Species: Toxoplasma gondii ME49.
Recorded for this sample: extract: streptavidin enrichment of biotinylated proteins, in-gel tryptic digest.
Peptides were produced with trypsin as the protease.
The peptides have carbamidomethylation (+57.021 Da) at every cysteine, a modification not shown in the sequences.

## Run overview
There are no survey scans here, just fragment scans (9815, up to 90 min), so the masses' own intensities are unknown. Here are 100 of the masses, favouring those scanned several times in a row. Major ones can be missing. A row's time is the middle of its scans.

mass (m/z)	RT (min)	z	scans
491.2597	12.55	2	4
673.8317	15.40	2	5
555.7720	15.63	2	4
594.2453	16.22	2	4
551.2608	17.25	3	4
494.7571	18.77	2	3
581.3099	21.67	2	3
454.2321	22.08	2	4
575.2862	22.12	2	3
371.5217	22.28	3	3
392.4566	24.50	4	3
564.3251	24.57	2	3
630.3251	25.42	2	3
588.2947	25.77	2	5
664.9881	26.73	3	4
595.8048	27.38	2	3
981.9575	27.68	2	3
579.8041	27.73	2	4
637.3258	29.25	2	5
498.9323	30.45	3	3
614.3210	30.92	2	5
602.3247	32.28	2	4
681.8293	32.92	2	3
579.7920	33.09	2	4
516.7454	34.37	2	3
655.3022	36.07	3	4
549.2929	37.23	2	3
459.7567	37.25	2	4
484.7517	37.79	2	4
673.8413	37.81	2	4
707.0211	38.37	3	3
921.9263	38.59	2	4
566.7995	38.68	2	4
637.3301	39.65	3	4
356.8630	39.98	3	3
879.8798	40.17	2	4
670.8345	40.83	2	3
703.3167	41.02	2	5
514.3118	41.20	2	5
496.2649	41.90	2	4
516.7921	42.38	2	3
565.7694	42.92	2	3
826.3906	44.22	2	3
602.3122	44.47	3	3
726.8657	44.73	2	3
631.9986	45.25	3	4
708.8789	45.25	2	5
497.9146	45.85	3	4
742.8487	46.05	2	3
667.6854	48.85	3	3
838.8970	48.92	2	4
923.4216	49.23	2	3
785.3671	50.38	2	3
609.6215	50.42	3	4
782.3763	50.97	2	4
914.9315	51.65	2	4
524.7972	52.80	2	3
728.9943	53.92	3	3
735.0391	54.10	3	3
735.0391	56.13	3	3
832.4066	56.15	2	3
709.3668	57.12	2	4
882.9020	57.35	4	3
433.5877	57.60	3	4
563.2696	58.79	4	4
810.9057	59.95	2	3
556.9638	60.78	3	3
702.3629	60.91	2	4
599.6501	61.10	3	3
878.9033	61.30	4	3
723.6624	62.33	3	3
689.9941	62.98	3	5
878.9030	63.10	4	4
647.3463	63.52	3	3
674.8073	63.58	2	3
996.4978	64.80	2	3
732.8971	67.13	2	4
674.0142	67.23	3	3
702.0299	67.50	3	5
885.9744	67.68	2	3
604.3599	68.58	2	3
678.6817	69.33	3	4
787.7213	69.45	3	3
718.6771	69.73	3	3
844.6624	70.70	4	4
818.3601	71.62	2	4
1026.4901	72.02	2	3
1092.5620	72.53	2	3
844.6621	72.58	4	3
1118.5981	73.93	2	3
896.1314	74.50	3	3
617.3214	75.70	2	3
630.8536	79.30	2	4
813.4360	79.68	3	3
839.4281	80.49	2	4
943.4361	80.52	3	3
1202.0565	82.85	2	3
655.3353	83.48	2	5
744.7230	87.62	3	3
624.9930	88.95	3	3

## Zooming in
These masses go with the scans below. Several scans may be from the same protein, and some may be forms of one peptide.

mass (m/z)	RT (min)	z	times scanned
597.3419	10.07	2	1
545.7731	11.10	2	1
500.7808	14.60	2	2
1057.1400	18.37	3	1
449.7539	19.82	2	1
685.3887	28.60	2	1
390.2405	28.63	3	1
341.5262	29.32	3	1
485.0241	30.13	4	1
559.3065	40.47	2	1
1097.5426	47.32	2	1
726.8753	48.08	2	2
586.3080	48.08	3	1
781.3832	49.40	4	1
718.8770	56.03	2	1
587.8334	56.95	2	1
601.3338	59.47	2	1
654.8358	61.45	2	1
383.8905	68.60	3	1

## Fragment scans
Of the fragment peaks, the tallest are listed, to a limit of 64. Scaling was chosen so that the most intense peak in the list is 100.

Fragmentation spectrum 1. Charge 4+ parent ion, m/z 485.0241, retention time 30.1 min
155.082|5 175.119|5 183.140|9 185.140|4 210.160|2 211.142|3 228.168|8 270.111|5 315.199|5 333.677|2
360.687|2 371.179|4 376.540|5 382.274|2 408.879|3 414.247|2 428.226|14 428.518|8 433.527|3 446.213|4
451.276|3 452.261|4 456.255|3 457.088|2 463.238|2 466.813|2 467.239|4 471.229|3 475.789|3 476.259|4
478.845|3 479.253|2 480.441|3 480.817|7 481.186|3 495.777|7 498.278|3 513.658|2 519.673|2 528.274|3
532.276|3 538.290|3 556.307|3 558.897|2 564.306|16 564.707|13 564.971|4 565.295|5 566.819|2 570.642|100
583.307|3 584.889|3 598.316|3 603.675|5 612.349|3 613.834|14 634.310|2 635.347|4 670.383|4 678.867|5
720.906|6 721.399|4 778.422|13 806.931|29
Interpretation: KVPGDTIVHVYVNPSRR, 0.99
Source protein: RNA recognition motif-containing protein (TGME49_291950, S8GI31)
What each peak is: 175.119 -> y1, 495.777 -> y8(2+), 564.306 -> y9(2+), 376.540 -> y9(3+), 670.383 -> y11(2+), 720.906 -> y12(2+), 778.422 -> y13(2+), 806.931 -> y14(2+), 538.290 -> y14(3+), 570.642 -> y15(3+), 228.168 -> b2, 598.316 -> b6, 498.278 -> y4-NH3, 210.160 -> b2-H2O, 211.142 -> b2-NH3, 155.082 -> int PG, 583.307 -> int PGDTIV

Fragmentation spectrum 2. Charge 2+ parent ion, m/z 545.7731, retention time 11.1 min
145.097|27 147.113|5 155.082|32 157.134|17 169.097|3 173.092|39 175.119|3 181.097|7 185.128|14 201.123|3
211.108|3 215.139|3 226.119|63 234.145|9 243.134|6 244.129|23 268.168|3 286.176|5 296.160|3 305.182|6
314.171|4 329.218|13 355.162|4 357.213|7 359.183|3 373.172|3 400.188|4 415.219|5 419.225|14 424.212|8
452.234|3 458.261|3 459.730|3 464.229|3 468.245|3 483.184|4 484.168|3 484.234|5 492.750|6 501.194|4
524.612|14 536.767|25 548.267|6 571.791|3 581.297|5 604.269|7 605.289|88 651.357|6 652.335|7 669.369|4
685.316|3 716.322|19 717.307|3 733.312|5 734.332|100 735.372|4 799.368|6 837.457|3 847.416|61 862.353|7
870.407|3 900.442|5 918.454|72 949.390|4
Interpretation: ATALEGENASK, 0.99
Source protein: RNA recognition motif-containing protein (TGME49_291950, S8GI31)
What each peak is: 147.113 -> y1, 234.145 -> y2, 305.182 -> y3, 419.225 -> y4, 548.267 -> y5, 605.289 -> y6, 734.332 -> y7, 847.416 -> y8, 424.212 -> y8(2+), 918.454 -> y9, 459.730 -> y9(2+), 173.092 -> b2, 244.129 -> b3, 357.213 -> b4, 716.322 -> y7-H2O, 717.307 -> y7-NH3, 900.442 -> y9-H2O, 155.082 -> b2-H2O, 226.119 -> b3-H2O, 468.245 -> b5-H2O, 145.097 -> a2, 329.218 -> a4, 536.767 -> p-H2O(2+), 157.134 -> int AL-CO, 185.128 -> int AL, 215.139 -> int LE-CO, 243.134 -> int LE, 268.168 -> int TAL-H2O, 286.176 -> int TAL, 296.160 -> int ALE-H2O, 314.171 -> int ALE, 415.219 -> int TALE

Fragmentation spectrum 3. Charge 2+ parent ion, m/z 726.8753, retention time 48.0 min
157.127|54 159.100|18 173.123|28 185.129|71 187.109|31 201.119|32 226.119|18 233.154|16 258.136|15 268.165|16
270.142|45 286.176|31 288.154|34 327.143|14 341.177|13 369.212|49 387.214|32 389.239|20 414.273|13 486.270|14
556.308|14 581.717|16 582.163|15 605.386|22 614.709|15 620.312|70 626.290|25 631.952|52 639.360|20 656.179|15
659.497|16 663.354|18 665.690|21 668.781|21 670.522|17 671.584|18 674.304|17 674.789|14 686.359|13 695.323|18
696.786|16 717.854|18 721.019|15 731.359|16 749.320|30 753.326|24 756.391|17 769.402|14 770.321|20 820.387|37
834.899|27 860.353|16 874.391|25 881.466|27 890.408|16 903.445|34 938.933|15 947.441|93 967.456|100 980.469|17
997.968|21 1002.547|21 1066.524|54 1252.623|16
Interpretation: SLSVVFAEPSAAM[+15.9949]K, 0.90
Source protein: RNA recognition motif-containing protein (TGME49_291950, S8GI31)
What each peak is: 620.312 -> y6, 820.387 -> y8, 967.456 -> y9, 1066.524 -> y10, 1252.623 -> y12, 288.154 -> b3, 556.308 -> y6-CH4SO, 756.391 -> y8-CH4SO, 270.142 -> b3-H2O, 369.212 -> b4-H2O, 268.165 -> int SVV-H2O, 286.176 -> int SVV

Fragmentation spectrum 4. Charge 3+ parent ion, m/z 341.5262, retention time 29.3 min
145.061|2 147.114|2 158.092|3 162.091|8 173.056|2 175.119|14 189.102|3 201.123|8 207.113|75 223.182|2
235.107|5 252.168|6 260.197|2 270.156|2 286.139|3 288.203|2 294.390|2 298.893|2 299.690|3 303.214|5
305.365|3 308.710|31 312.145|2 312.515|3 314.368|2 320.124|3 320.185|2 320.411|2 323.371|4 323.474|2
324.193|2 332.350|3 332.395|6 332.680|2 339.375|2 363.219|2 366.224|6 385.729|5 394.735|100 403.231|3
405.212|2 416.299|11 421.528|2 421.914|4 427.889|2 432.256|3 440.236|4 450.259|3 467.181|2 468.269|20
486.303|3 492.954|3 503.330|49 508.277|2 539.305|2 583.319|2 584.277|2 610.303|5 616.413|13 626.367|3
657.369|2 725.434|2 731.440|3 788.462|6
Interpretation: SFGDISLKR, 0.99
Source protein: protein-serine/threonine phosphatase (TGME49_310760, S8GCN4)
What each peak is: 175.119 -> y1, 303.214 -> y2, 416.299 -> y3, 503.330 -> y4, 252.168 -> y4(2+), 616.413 -> y5, 308.710 -> y5(2+), 731.440 -> y6, 366.224 -> y6(2+), 788.462 -> y7, 394.735 -> y7(2+), 468.269 -> y8(2+), 312.515 -> y8(3+), 235.107 -> b2, 158.092 -> y1-NH3, 486.303 -> y4-NH3, 385.729 -> y7-H2O(2+), 207.113 -> a2, 145.061 -> int GD-CO, 173.056 -> int GD, 201.123 -> int IS, 286.139 -> int GDI, 320.124 -> int FGD

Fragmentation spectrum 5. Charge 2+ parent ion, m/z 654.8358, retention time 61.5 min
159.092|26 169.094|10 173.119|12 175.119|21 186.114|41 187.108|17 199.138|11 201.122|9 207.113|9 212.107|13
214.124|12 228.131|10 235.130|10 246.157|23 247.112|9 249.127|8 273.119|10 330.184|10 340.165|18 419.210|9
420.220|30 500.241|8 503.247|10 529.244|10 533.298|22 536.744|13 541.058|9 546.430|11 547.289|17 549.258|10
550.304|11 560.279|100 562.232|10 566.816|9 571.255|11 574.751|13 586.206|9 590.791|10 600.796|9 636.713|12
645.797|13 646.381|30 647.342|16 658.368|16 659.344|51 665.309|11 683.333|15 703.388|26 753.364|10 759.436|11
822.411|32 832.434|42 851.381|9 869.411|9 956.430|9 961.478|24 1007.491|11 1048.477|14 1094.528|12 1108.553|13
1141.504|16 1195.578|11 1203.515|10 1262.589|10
Interpretation: LSFEEGVQMLR, 0.99
Source protein: aspartate--tRNA ligase (TGME49_202530, S8F9A0)
What each peak is: 175.119 -> y1, 646.381 -> y5, 703.388 -> y6, 832.434 -> y7, 961.478 -> y8, 1108.553 -> y9, 1195.578 -> y10, 201.122 -> b2, 330.184 -> b3-H2O
Probable co-eluting peptide: NAHSATTWSGQYVGGAEAR, charge 3, m/z 654.97; its peaks: 246.157 -> y2, 560.279 -> y6, 659.344 -> y7, 822.411 -> y8, 1007.491 -> y10, 1094.528 -> y11, 1141.504 -> b11

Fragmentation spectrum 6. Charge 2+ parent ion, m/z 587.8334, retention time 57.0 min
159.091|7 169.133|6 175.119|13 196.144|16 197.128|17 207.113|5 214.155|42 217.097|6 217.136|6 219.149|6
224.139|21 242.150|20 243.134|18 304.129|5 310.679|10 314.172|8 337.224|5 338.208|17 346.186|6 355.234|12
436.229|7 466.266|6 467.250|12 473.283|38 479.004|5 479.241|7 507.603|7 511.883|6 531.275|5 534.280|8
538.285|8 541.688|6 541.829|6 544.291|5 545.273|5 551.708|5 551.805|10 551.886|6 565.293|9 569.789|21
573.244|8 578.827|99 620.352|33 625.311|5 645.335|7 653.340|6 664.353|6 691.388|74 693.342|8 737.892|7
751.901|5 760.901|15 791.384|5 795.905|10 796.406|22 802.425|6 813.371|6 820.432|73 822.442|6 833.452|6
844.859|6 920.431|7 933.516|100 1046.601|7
Interpretation: QLLEAFGQLR, 0.99
Source protein: RNA recognition motif-containing protein (TGME49_291950, S8GI31)
What each peak is: 175.119 -> y1, 473.283 -> y4, 620.352 -> y5, 310.679 -> y5(2+), 691.388 -> y6, 820.432 -> y7, 933.516 -> y8, 1046.601 -> y9, 242.150 -> b2, 355.234 -> b3, 802.425 -> y7-H2O, 224.139 -> b2-H2O, 337.224 -> b3-H2O, 338.208 -> b3-NH3, 466.266 -> b4-H2O, 467.250 -> b4-NH3, 538.285 -> b5-NH3, 214.155 -> a2, 578.827 -> p-H2O(2+), 243.134 -> int LE, 314.172 -> int LEA

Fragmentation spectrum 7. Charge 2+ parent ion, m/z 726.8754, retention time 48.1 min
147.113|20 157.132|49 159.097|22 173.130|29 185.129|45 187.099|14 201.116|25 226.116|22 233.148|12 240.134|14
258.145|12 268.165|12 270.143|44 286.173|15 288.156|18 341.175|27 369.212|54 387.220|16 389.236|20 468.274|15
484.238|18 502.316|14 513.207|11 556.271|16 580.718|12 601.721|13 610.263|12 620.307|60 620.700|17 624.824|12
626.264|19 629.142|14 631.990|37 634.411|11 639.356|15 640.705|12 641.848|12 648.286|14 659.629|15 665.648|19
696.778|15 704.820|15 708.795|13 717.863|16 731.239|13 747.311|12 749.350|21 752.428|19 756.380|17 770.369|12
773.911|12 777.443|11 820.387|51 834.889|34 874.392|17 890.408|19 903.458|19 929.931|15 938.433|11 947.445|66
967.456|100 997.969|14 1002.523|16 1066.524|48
The same precursor as scan 3 and at about the same time. Recurring here: that scan's b3, y6, y8, y9 and y10.
Interpretation: SLSVVFAEPSAAM[+15.9949]K, 0.99
Source protein: RNA recognition motif-containing protein (TGME49_291950, S8GI31)
What each peak is: 147.113 -> y1, 620.307 -> y6, 749.350 -> y7, 820.387 -> y8, 967.456 -> y9, 1066.524 -> y10, 288.156 -> b3, 387.220 -> b4, 903.458 -> y9-CH4SO, 1002.523 -> y10-CH4SO, 270.143 -> b3-H2O, 369.212 -> b4-H2O, 173.130 -> a2, 717.863 -> p-H2O(2+)

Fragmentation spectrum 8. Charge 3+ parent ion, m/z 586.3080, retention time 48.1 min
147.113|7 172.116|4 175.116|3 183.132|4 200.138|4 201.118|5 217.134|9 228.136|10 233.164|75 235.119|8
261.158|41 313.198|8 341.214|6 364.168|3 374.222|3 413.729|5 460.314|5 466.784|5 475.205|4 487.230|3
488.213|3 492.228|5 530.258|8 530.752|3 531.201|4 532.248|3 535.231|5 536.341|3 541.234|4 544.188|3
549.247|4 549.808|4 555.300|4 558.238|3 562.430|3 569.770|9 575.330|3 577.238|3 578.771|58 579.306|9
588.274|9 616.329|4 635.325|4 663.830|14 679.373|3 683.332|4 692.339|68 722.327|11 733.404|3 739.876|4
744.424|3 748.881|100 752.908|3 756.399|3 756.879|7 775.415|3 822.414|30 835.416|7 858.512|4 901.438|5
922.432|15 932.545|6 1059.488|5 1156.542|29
Interpretation: IFIGGLPHSITEQGCK, 0.99
Source protein: RNA recognition motif-containing protein (TGME49_291950, S8GI31)
What each peak is: 147.113 -> y1, 364.168 -> y3, 492.228 -> y4, 722.327 -> y6, 922.432 -> y8, 1059.488 -> y9, 530.258 -> y9(2+), 1156.542 -> y10, 578.771 -> y10(2+), 635.325 -> y11(2+), 663.830 -> y12(2+), 692.339 -> y13(2+), 748.881 -> y14(2+), 822.414 -> y15(2+), 261.158 -> b2, 475.205 -> y4-NH3, 569.770 -> y10-H2O(2+), 683.332 -> y13-H2O(2+), 739.876 -> y14-H2O(2+), 233.164 -> a2, 228.136 -> int IGG, 235.119 -> int PH

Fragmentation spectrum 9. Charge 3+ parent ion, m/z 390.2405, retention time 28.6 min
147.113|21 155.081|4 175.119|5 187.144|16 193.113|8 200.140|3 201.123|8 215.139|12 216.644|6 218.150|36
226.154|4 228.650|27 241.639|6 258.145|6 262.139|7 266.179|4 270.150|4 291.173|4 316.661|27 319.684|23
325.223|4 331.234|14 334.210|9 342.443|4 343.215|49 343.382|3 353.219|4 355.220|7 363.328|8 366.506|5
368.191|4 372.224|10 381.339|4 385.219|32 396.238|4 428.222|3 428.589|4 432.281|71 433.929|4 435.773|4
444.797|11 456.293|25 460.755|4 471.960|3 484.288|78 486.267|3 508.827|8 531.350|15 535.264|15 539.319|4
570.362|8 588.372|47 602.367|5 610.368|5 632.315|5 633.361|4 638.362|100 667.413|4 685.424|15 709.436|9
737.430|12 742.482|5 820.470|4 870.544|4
Interpretation: LRDVPGVTIAK, 0.99
Source protein: protein disulfide-isomerase (TGME49_224060, A0A125YVC1)
What each peak is: 147.113 -> y1, 218.150 -> y2, 331.234 -> y3, 432.281 -> y4, 216.644 -> y4(2+), 531.350 -> y5, 266.179 -> y5(2+), 588.372 -> y6, 685.424 -> y7, 343.215 -> y7(2+), 385.219 -> b3, 193.113 -> b3(2+), 484.288 -> b4, 291.173 -> b5(2+), 638.362 -> b6, 319.684 -> b6(2+), 737.430 -> b7, 200.140 -> y2-H2O, 201.123 -> y2-NH3, 570.362 -> y6-H2O, 667.413 -> y7-H2O, 334.210 -> y7-H2O(2+), 368.191 -> b3-NH3, 820.470 -> b8-H2O, 456.293 -> a4, 610.368 -> a6, 709.436 -> a7, 155.081 -> int PG, 187.144 -> int TI-CO, 215.139 -> int TI, 258.145 -> int GVT, 353.219 -> int VPGV, 539.319 -> int PGVTIA

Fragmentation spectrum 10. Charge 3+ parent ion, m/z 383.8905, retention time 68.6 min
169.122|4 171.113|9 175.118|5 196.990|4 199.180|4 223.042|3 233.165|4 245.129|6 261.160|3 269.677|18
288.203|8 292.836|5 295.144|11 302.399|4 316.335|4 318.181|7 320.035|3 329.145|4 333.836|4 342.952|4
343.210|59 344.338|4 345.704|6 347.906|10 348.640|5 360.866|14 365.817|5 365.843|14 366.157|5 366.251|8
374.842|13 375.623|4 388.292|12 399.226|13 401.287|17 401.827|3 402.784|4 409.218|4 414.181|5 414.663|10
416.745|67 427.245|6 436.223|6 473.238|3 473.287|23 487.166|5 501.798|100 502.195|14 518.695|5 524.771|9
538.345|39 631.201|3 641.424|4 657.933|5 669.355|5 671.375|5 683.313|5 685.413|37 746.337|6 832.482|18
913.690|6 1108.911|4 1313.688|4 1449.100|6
Interpretation: FGLFFHLIR, 0.99
Source protein: DNA-directed RNA polymerase subunit (POLR3A, A0A125YX49)
What each peak is: 175.118 -> y1, 288.203 -> y2, 401.287 -> y3, 538.345 -> y4, 269.677 -> y4(2+), 685.413 -> y5, 343.210 -> y5(2+), 832.482 -> y6, 416.745 -> y6(2+), 473.287 -> y7(2+), 501.798 -> y8(2+), 318.181 -> b3, 261.160 -> y4-NH3(2+), 171.113 -> int GL, 295.144 -> int FF

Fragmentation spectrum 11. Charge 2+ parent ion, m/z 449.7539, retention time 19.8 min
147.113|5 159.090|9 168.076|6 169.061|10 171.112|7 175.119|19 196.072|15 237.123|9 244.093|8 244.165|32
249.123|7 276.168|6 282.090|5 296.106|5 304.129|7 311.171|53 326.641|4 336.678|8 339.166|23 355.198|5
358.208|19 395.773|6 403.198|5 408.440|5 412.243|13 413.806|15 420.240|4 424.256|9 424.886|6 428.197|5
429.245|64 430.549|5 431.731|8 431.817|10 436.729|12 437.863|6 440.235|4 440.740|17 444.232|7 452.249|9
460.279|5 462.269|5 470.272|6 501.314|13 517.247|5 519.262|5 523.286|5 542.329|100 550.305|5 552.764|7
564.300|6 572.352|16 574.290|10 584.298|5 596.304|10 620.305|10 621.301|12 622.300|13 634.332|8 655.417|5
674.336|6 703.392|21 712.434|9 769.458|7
Interpretation: EGGLLANPK, 0.99
Source protein: Hypoxia-inducible factor prolyl hydroxylase (Phd2), putative (TGME49_214620, S8EZF0)
What each peak is: 147.113 -> y1, 244.165 -> y2, 358.208 -> y3, 429.245 -> y4, 542.329 -> y5, 655.417 -> y6, 712.434 -> y7, 769.458 -> y8, 244.093 -> b3, 169.061 -> b2-H2O, 339.166 -> b4-H2O, 452.249 -> b5-H2O, 523.286 -> b6-H2O, 171.112 -> int GL

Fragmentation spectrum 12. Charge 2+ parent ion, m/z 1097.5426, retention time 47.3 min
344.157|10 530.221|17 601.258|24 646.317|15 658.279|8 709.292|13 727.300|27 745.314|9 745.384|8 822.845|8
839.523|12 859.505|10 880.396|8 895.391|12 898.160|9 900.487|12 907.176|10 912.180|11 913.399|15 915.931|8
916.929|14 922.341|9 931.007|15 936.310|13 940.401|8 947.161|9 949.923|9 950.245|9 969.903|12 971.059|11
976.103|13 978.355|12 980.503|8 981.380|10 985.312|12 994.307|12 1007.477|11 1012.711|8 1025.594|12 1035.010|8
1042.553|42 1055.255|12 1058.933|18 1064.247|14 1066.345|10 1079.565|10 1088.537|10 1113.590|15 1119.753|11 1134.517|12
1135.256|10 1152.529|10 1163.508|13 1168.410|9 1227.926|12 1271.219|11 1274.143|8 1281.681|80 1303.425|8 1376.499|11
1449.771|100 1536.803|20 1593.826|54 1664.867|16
Interpretation: AGADGSAAGSPAPAAPSIVGEVGER, 0.90
Source protein: RNA recognition motif-containing protein (TGME49_291950, S8GI31)
What each peak is: 646.317 -> y6, 745.384 -> y7, 1042.553 -> y10, 1113.590 -> y11, 1281.681 -> y13, 1449.771 -> y15, 1536.803 -> y16, 1593.826 -> y17, 1664.867 -> y18, 530.221 -> b7, 601.258 -> b8, 658.279 -> b9, 745.314 -> b10, 913.399 -> b12, 1152.529 -> b15, 344.157 -> y3-NH3, 727.300 -> b10-H2O, 895.391 -> b12-H2O, 1134.517 -> b15-H2O, 1088.537 -> p-H2O(2+)

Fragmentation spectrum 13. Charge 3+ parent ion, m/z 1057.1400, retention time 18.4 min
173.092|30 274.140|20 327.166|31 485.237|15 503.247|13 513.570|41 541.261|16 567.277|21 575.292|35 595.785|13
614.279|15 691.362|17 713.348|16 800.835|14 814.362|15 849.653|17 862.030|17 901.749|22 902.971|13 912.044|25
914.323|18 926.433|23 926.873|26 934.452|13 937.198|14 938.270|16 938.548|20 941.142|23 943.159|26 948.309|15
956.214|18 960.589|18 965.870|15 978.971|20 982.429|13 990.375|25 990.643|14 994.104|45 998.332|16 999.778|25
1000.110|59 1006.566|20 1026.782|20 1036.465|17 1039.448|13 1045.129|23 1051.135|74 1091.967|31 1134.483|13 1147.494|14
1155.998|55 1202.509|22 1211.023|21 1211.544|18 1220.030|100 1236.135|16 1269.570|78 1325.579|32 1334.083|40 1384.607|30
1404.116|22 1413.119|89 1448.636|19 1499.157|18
Interpretation: TATAGTEVQQDTDTNSGSGTGGGAAAGDTKGEEK, 0.90
Source protein: RNA recognition motif-containing protein (TGME49_291950, S8GI31)
What each peak is: 691.362 -> y6, 934.452 -> y9, 567.277 -> y12(2+), 595.785 -> y13(2+), 1091.967 -> y24(2+), 1155.998 -> y25(2+), 1220.030 -> y26(2+), 1269.570 -> y27(2+), 1334.083 -> y28(2+), 1384.607 -> y29(2+), 1413.119 -> y30(2+), 1448.636 -> y31(2+), 1499.157 -> y32(2+), 999.778 -> y32(3+), 173.092 -> b2, 274.140 -> b3, 503.247 -> b6, 1147.494 -> y25-NH3(2+), 1211.023 -> y26-H2O(2+), 1325.579 -> y28-NH3(2+), 1404.116 -> y30-H2O(2+), 327.166 -> b4-H2O, 485.237 -> b6-H2O, 614.279 -> b7-H2O, 713.348 -> b8-H2O, 1051.135 -> p-H2O(3+), 1000.110 -> y32(3+) M+1

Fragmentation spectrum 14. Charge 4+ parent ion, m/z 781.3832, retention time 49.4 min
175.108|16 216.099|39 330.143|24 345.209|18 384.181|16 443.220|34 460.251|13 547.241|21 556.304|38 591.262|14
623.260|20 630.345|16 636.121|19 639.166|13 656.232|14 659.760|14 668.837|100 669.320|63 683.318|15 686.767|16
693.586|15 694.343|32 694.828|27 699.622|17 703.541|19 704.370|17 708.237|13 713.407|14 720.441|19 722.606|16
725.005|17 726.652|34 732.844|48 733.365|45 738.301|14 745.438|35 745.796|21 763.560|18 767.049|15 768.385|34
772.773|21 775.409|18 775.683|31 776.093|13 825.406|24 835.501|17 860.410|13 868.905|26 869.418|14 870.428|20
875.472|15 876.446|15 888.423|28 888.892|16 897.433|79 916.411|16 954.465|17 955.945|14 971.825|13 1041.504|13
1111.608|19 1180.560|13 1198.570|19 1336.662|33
Interpretation: SQNLLGDAAATSSLGSNAGAPQGTGEHAVDVAR, 0.90
Source protein: RNA recognition motif-containing protein (TGME49_291950, S8GI31)
What each peak is: 460.251 -> y4, 630.345 -> y6, 1336.662 -> y13, 668.837 -> y13(2+), 768.385 -> y16(2+), 825.406 -> y17(2+), 868.905 -> y18(2+), 897.433 -> y19(2+), 694.343 -> y22(3+), 216.099 -> b2, 330.143 -> b3, 443.220 -> b4, 556.304 -> b5, 870.428 -> b9, 860.410 -> y18-NH3(2+), 888.423 -> y19-H2O(2+), 1198.570 -> b13-H2O, 1041.504 -> p(3+)

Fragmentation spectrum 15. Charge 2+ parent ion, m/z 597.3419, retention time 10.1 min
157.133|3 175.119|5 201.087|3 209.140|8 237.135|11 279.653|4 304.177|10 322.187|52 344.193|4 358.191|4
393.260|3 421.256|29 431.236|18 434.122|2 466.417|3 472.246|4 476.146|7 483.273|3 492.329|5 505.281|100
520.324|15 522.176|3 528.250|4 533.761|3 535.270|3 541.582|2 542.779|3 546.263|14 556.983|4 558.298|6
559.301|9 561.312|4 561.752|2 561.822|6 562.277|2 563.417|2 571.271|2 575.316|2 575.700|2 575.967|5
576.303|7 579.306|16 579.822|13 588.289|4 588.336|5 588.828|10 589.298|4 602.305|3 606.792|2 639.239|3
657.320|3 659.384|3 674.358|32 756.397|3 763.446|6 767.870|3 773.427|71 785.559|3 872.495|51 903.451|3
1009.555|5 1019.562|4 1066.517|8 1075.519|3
Interpretation: ALHVVKDQQR, 0.99
Source protein: RNA recognition motif-containing protein (TGME49_291950, S8GI31)
What each peak is: 175.119 -> y1, 431.236 -> y3, 546.263 -> y4, 674.358 -> y5, 773.427 -> y6, 872.495 -> y7, 1009.555 -> y8, 505.281 -> y8(2+), 561.822 -> y9(2+), 322.187 -> b3, 421.256 -> b4, 520.324 -> b5, 763.446 -> b7, 1019.562 -> b9, 528.250 -> y4-H2O, 756.397 -> y6-NH3, 304.177 -> b3-H2O, 157.133 -> a2, 393.260 -> a4, 492.329 -> a5, 588.336 -> p-H2O(2+), 588.828 -> p-NH3(2+), 209.140 -> int HV-CO, 237.135 -> int HV

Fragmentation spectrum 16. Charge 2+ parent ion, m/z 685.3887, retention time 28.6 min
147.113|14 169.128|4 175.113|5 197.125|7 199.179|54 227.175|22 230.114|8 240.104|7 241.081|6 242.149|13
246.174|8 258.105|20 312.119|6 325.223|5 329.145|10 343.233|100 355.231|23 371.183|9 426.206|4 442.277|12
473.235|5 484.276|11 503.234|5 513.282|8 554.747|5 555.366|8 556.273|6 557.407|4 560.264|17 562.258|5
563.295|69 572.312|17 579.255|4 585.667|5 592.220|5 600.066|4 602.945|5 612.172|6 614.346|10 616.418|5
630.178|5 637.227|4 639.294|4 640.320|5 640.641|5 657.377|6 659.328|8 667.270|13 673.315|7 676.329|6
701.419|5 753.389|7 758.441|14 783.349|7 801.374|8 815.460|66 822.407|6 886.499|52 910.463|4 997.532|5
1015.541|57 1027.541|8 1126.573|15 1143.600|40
Interpretation: IIQEAGGSTAVPVK, 0.99
Source protein: RNA recognition motif-containing protein (TGME49_291950, S8GI31)
What each peak is: 147.113 -> y1, 343.233 -> y3, 701.419 -> y7, 758.441 -> y8, 815.460 -> y9, 886.499 -> y10, 1015.541 -> y11, 1143.600 -> y12, 227.175 -> b2, 355.231 -> b3, 484.276 -> b4, 1027.541 -> b11, 325.223 -> y3-H2O, 997.532 -> y11-H2O, 1126.573 -> y12-NH3, 563.295 -> y12-H2O(2+), 910.463 -> b10-H2O, 199.179 -> a2, 242.149 -> int IQ, 329.145 -> int QEA

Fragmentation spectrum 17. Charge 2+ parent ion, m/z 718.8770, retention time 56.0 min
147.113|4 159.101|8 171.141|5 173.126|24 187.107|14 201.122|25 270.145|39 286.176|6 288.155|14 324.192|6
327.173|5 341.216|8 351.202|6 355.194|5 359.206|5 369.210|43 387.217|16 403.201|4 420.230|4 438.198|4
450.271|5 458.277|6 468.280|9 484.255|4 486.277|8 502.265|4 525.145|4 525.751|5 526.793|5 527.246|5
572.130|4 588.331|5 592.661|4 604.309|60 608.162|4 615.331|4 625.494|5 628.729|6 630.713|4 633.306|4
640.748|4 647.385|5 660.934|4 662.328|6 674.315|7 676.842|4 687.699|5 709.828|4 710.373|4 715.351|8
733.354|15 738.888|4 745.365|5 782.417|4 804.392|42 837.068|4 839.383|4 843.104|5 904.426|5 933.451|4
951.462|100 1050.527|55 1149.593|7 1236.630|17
Relative to scan 3, this peptide measures about 16.00 Da lighter. The peaks in common include scan 3's b3. Shifted by that mass: scan 3's y6 to 604.309, y8 to 804.392, y9 to 951.462, y10 to 1050.527, y12 to 1236.630.
Interpretation: SLSVVFAEPSAAMK, 0.99
Source protein: RNA recognition motif-containing protein (TGME49_291950, S8GI31)
What each peak is: 147.113 -> y1, 420.230 -> y4, 604.309 -> y6, 733.354 -> y7, 804.392 -> y8, 951.462 -> y9, 1050.527 -> y10, 1149.593 -> y11, 1236.630 -> y12, 201.122 -> b2, 288.155 -> b3, 387.217 -> b4, 403.201 -> y4-NH3, 715.351 -> y7-H2O, 933.451 -> y9-H2O, 270.145 -> b3-H2O, 369.210 -> b4-H2O, 468.280 -> b5-H2O, 173.126 -> a2, 710.373 -> p-NH3(2+), 187.107 -> int SV, 286.176 -> int SVV

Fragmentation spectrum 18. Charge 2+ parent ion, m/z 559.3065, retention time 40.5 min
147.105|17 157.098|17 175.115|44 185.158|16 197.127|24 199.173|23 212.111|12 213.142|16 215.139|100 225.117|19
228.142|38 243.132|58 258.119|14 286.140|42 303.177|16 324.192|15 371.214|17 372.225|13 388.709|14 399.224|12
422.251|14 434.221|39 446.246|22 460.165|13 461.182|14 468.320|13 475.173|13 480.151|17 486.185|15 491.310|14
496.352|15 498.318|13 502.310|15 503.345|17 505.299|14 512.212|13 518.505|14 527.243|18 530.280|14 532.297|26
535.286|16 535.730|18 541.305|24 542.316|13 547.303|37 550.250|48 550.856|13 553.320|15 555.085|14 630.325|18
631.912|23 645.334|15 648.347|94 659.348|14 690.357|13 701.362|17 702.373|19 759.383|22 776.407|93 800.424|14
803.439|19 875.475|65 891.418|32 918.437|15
Interpretation: EIVQTLMQR, 0.99
Source protein: Acyltransferase domain-containing protein (TGME49_223910, A0A125YL01)
What each peak is: 303.177 -> y2, 434.221 -> y3, 547.303 -> y4, 648.347 -> y5, 776.407 -> y6, 388.709 -> y6(2+), 875.475 -> y7, 243.132 -> b2, 530.280 -> y4-NH3, 759.383 -> y6-NH3, 324.192 -> b3-H2O, 215.139 -> a2

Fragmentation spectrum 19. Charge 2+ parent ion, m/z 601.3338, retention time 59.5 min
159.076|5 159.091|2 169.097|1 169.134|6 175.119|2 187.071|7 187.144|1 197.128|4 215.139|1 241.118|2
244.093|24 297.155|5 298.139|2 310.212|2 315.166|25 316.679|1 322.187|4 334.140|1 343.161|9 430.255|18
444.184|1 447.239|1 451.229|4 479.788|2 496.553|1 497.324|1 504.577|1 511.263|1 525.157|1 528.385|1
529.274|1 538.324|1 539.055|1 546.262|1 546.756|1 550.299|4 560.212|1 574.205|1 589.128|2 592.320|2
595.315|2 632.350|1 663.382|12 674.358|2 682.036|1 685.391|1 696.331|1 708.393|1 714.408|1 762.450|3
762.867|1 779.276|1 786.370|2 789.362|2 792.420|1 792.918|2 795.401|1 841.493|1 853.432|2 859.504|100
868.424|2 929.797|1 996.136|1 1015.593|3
Interpretation: GEGVPVLVEFR, 0.99
Source protein: RNA recognition motif-containing protein (TGME49_291950, S8GI31)
What each peak is: 175.119 -> y1, 322.187 -> y2, 451.229 -> y3, 550.299 -> y4, 663.382 -> y5, 762.450 -> y6, 859.504 -> y7, 430.255 -> y7(2+), 479.788 -> y8(2+), 1015.593 -> y9, 187.071 -> b2, 244.093 -> b3, 343.161 -> b4, 841.493 -> y7-H2O, 159.076 -> a2, 315.166 -> a4, 169.134 -> int VP-CO, 197.128 -> int VP, 310.212 -> int PVL, 538.324 -> int PVLVE, 685.391 -> int PVLVEF

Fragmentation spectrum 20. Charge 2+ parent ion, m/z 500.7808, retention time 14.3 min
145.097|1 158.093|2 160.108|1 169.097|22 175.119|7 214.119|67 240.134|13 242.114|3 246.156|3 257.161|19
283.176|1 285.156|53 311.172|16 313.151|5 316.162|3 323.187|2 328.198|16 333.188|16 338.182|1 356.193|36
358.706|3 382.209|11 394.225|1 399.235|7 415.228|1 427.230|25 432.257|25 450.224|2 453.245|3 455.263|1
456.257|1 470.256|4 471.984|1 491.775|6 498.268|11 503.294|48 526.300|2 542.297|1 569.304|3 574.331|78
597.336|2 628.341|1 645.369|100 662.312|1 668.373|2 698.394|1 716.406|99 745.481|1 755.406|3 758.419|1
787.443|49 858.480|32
Interpretation: AAAAAAAAVSAR, 0.99
Source protein: RNA recognition motif-containing protein (TGME49_291950, S8GI31)
What each peak is: 175.119 -> y1, 246.156 -> y2, 333.188 -> y3, 432.257 -> y4, 503.294 -> y5, 574.331 -> y6, 645.369 -> y7, 323.187 -> y7(2+), 716.406 -> y8, 358.706 -> y8(2+), 787.443 -> y9, 394.225 -> y9(2+), 858.480 -> y10, 214.119 -> b3, 285.156 -> b4, 356.193 -> b5, 427.230 -> b6, 498.268 -> b7, 569.304 -> b8, 668.373 -> b9, 755.406 -> b10, 158.093 -> y1-NH3, 316.162 -> y3-NH3, 415.228 -> y4-NH3, 628.341 -> y7-NH3, 698.394 -> y8-H2O, 456.257 -> y11-H2O(2+), 338.182 -> b5-H2O, 257.161 -> a4, 328.198 -> a5, 399.235 -> a6, 491.775 -> p-H2O(2+)

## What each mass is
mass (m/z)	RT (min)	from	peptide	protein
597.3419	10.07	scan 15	ALHVVKDQQR	RNA recognition motif-containing protein (S8GI31)
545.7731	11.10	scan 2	ATALEGENASK	RNA recognition motif-containing protein (S8GI31)
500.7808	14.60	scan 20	AAAAAAAAVSAR	RNA recognition motif-containing protein (S8GI31)
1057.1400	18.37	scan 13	TATAGTEVQQDTDTNSGSGTGGGAAAGDTKGEEK	RNA recognition motif-containing protein (S8GI31)
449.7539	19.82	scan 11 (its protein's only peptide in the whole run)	EGGLLANPK	Hypoxia-inducible factor prolyl hydroxylase (Phd2), putative (S8EZF0) (rests on one peptide)
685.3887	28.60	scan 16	IIQEAGGSTAVPVK	RNA recognition motif-containing protein (S8GI31)
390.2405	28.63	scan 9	LRDVPGVTIAK	protein disulfide-isomerase (A0A125YVC1)
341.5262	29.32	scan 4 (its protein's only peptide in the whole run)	SFGDISLKR	protein-serine/threonine phosphatase (S8GCN4) (rests on one peptide)
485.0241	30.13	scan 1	KVPGDTIVHVYVNPSRR	RNA recognition motif-containing protein (S8GI31)
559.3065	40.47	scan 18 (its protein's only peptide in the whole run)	EIVQTLMQR	Acyltransferase domain-containing protein (A0A125YL01) (rests on one peptide)
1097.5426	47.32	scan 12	AGADGSAAGSPAPAAPSIVGEVGER	RNA recognition motif-containing protein (S8GI31)
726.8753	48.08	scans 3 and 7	SLSVVFAEPSAAM[+15.9949]K	RNA recognition motif-containing protein (S8GI31)
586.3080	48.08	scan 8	IFIGGLPHSITEQGCK	RNA recognition motif-containing protein (S8GI31)
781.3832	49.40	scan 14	SQNLLGDAAATSSLGSNAGAPQGTGEHAVDVAR	RNA recognition motif-containing protein (S8GI31)
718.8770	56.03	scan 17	SLSVVFAEPSAAMK	RNA recognition motif-containing protein (S8GI31)
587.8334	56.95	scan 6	QLLEAFGQLR	RNA recognition motif-containing protein (S8GI31)
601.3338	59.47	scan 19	GEGVPVLVEFR	RNA recognition motif-containing protein (S8GI31)
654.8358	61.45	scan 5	LSFEEGVQMLR	aspartate--tRNA ligase (S8F9A0)
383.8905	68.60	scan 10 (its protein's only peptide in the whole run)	FGLFFHLIR	POLR3A (rests on one peptide)

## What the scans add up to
- Scans 1, 2, 3, 6, 7, 8, 12, 13, 14, 15, 16, 17, 19 and 20: 12 peptides of RNA recognition motif-containing protein (TGME49_291950, S8GI31). These scans cover residues 21-31, 98-142, 219-235, 331-366, 413-437, 502-512, 533-546, 553-566 and 690-723 of its 725 residues.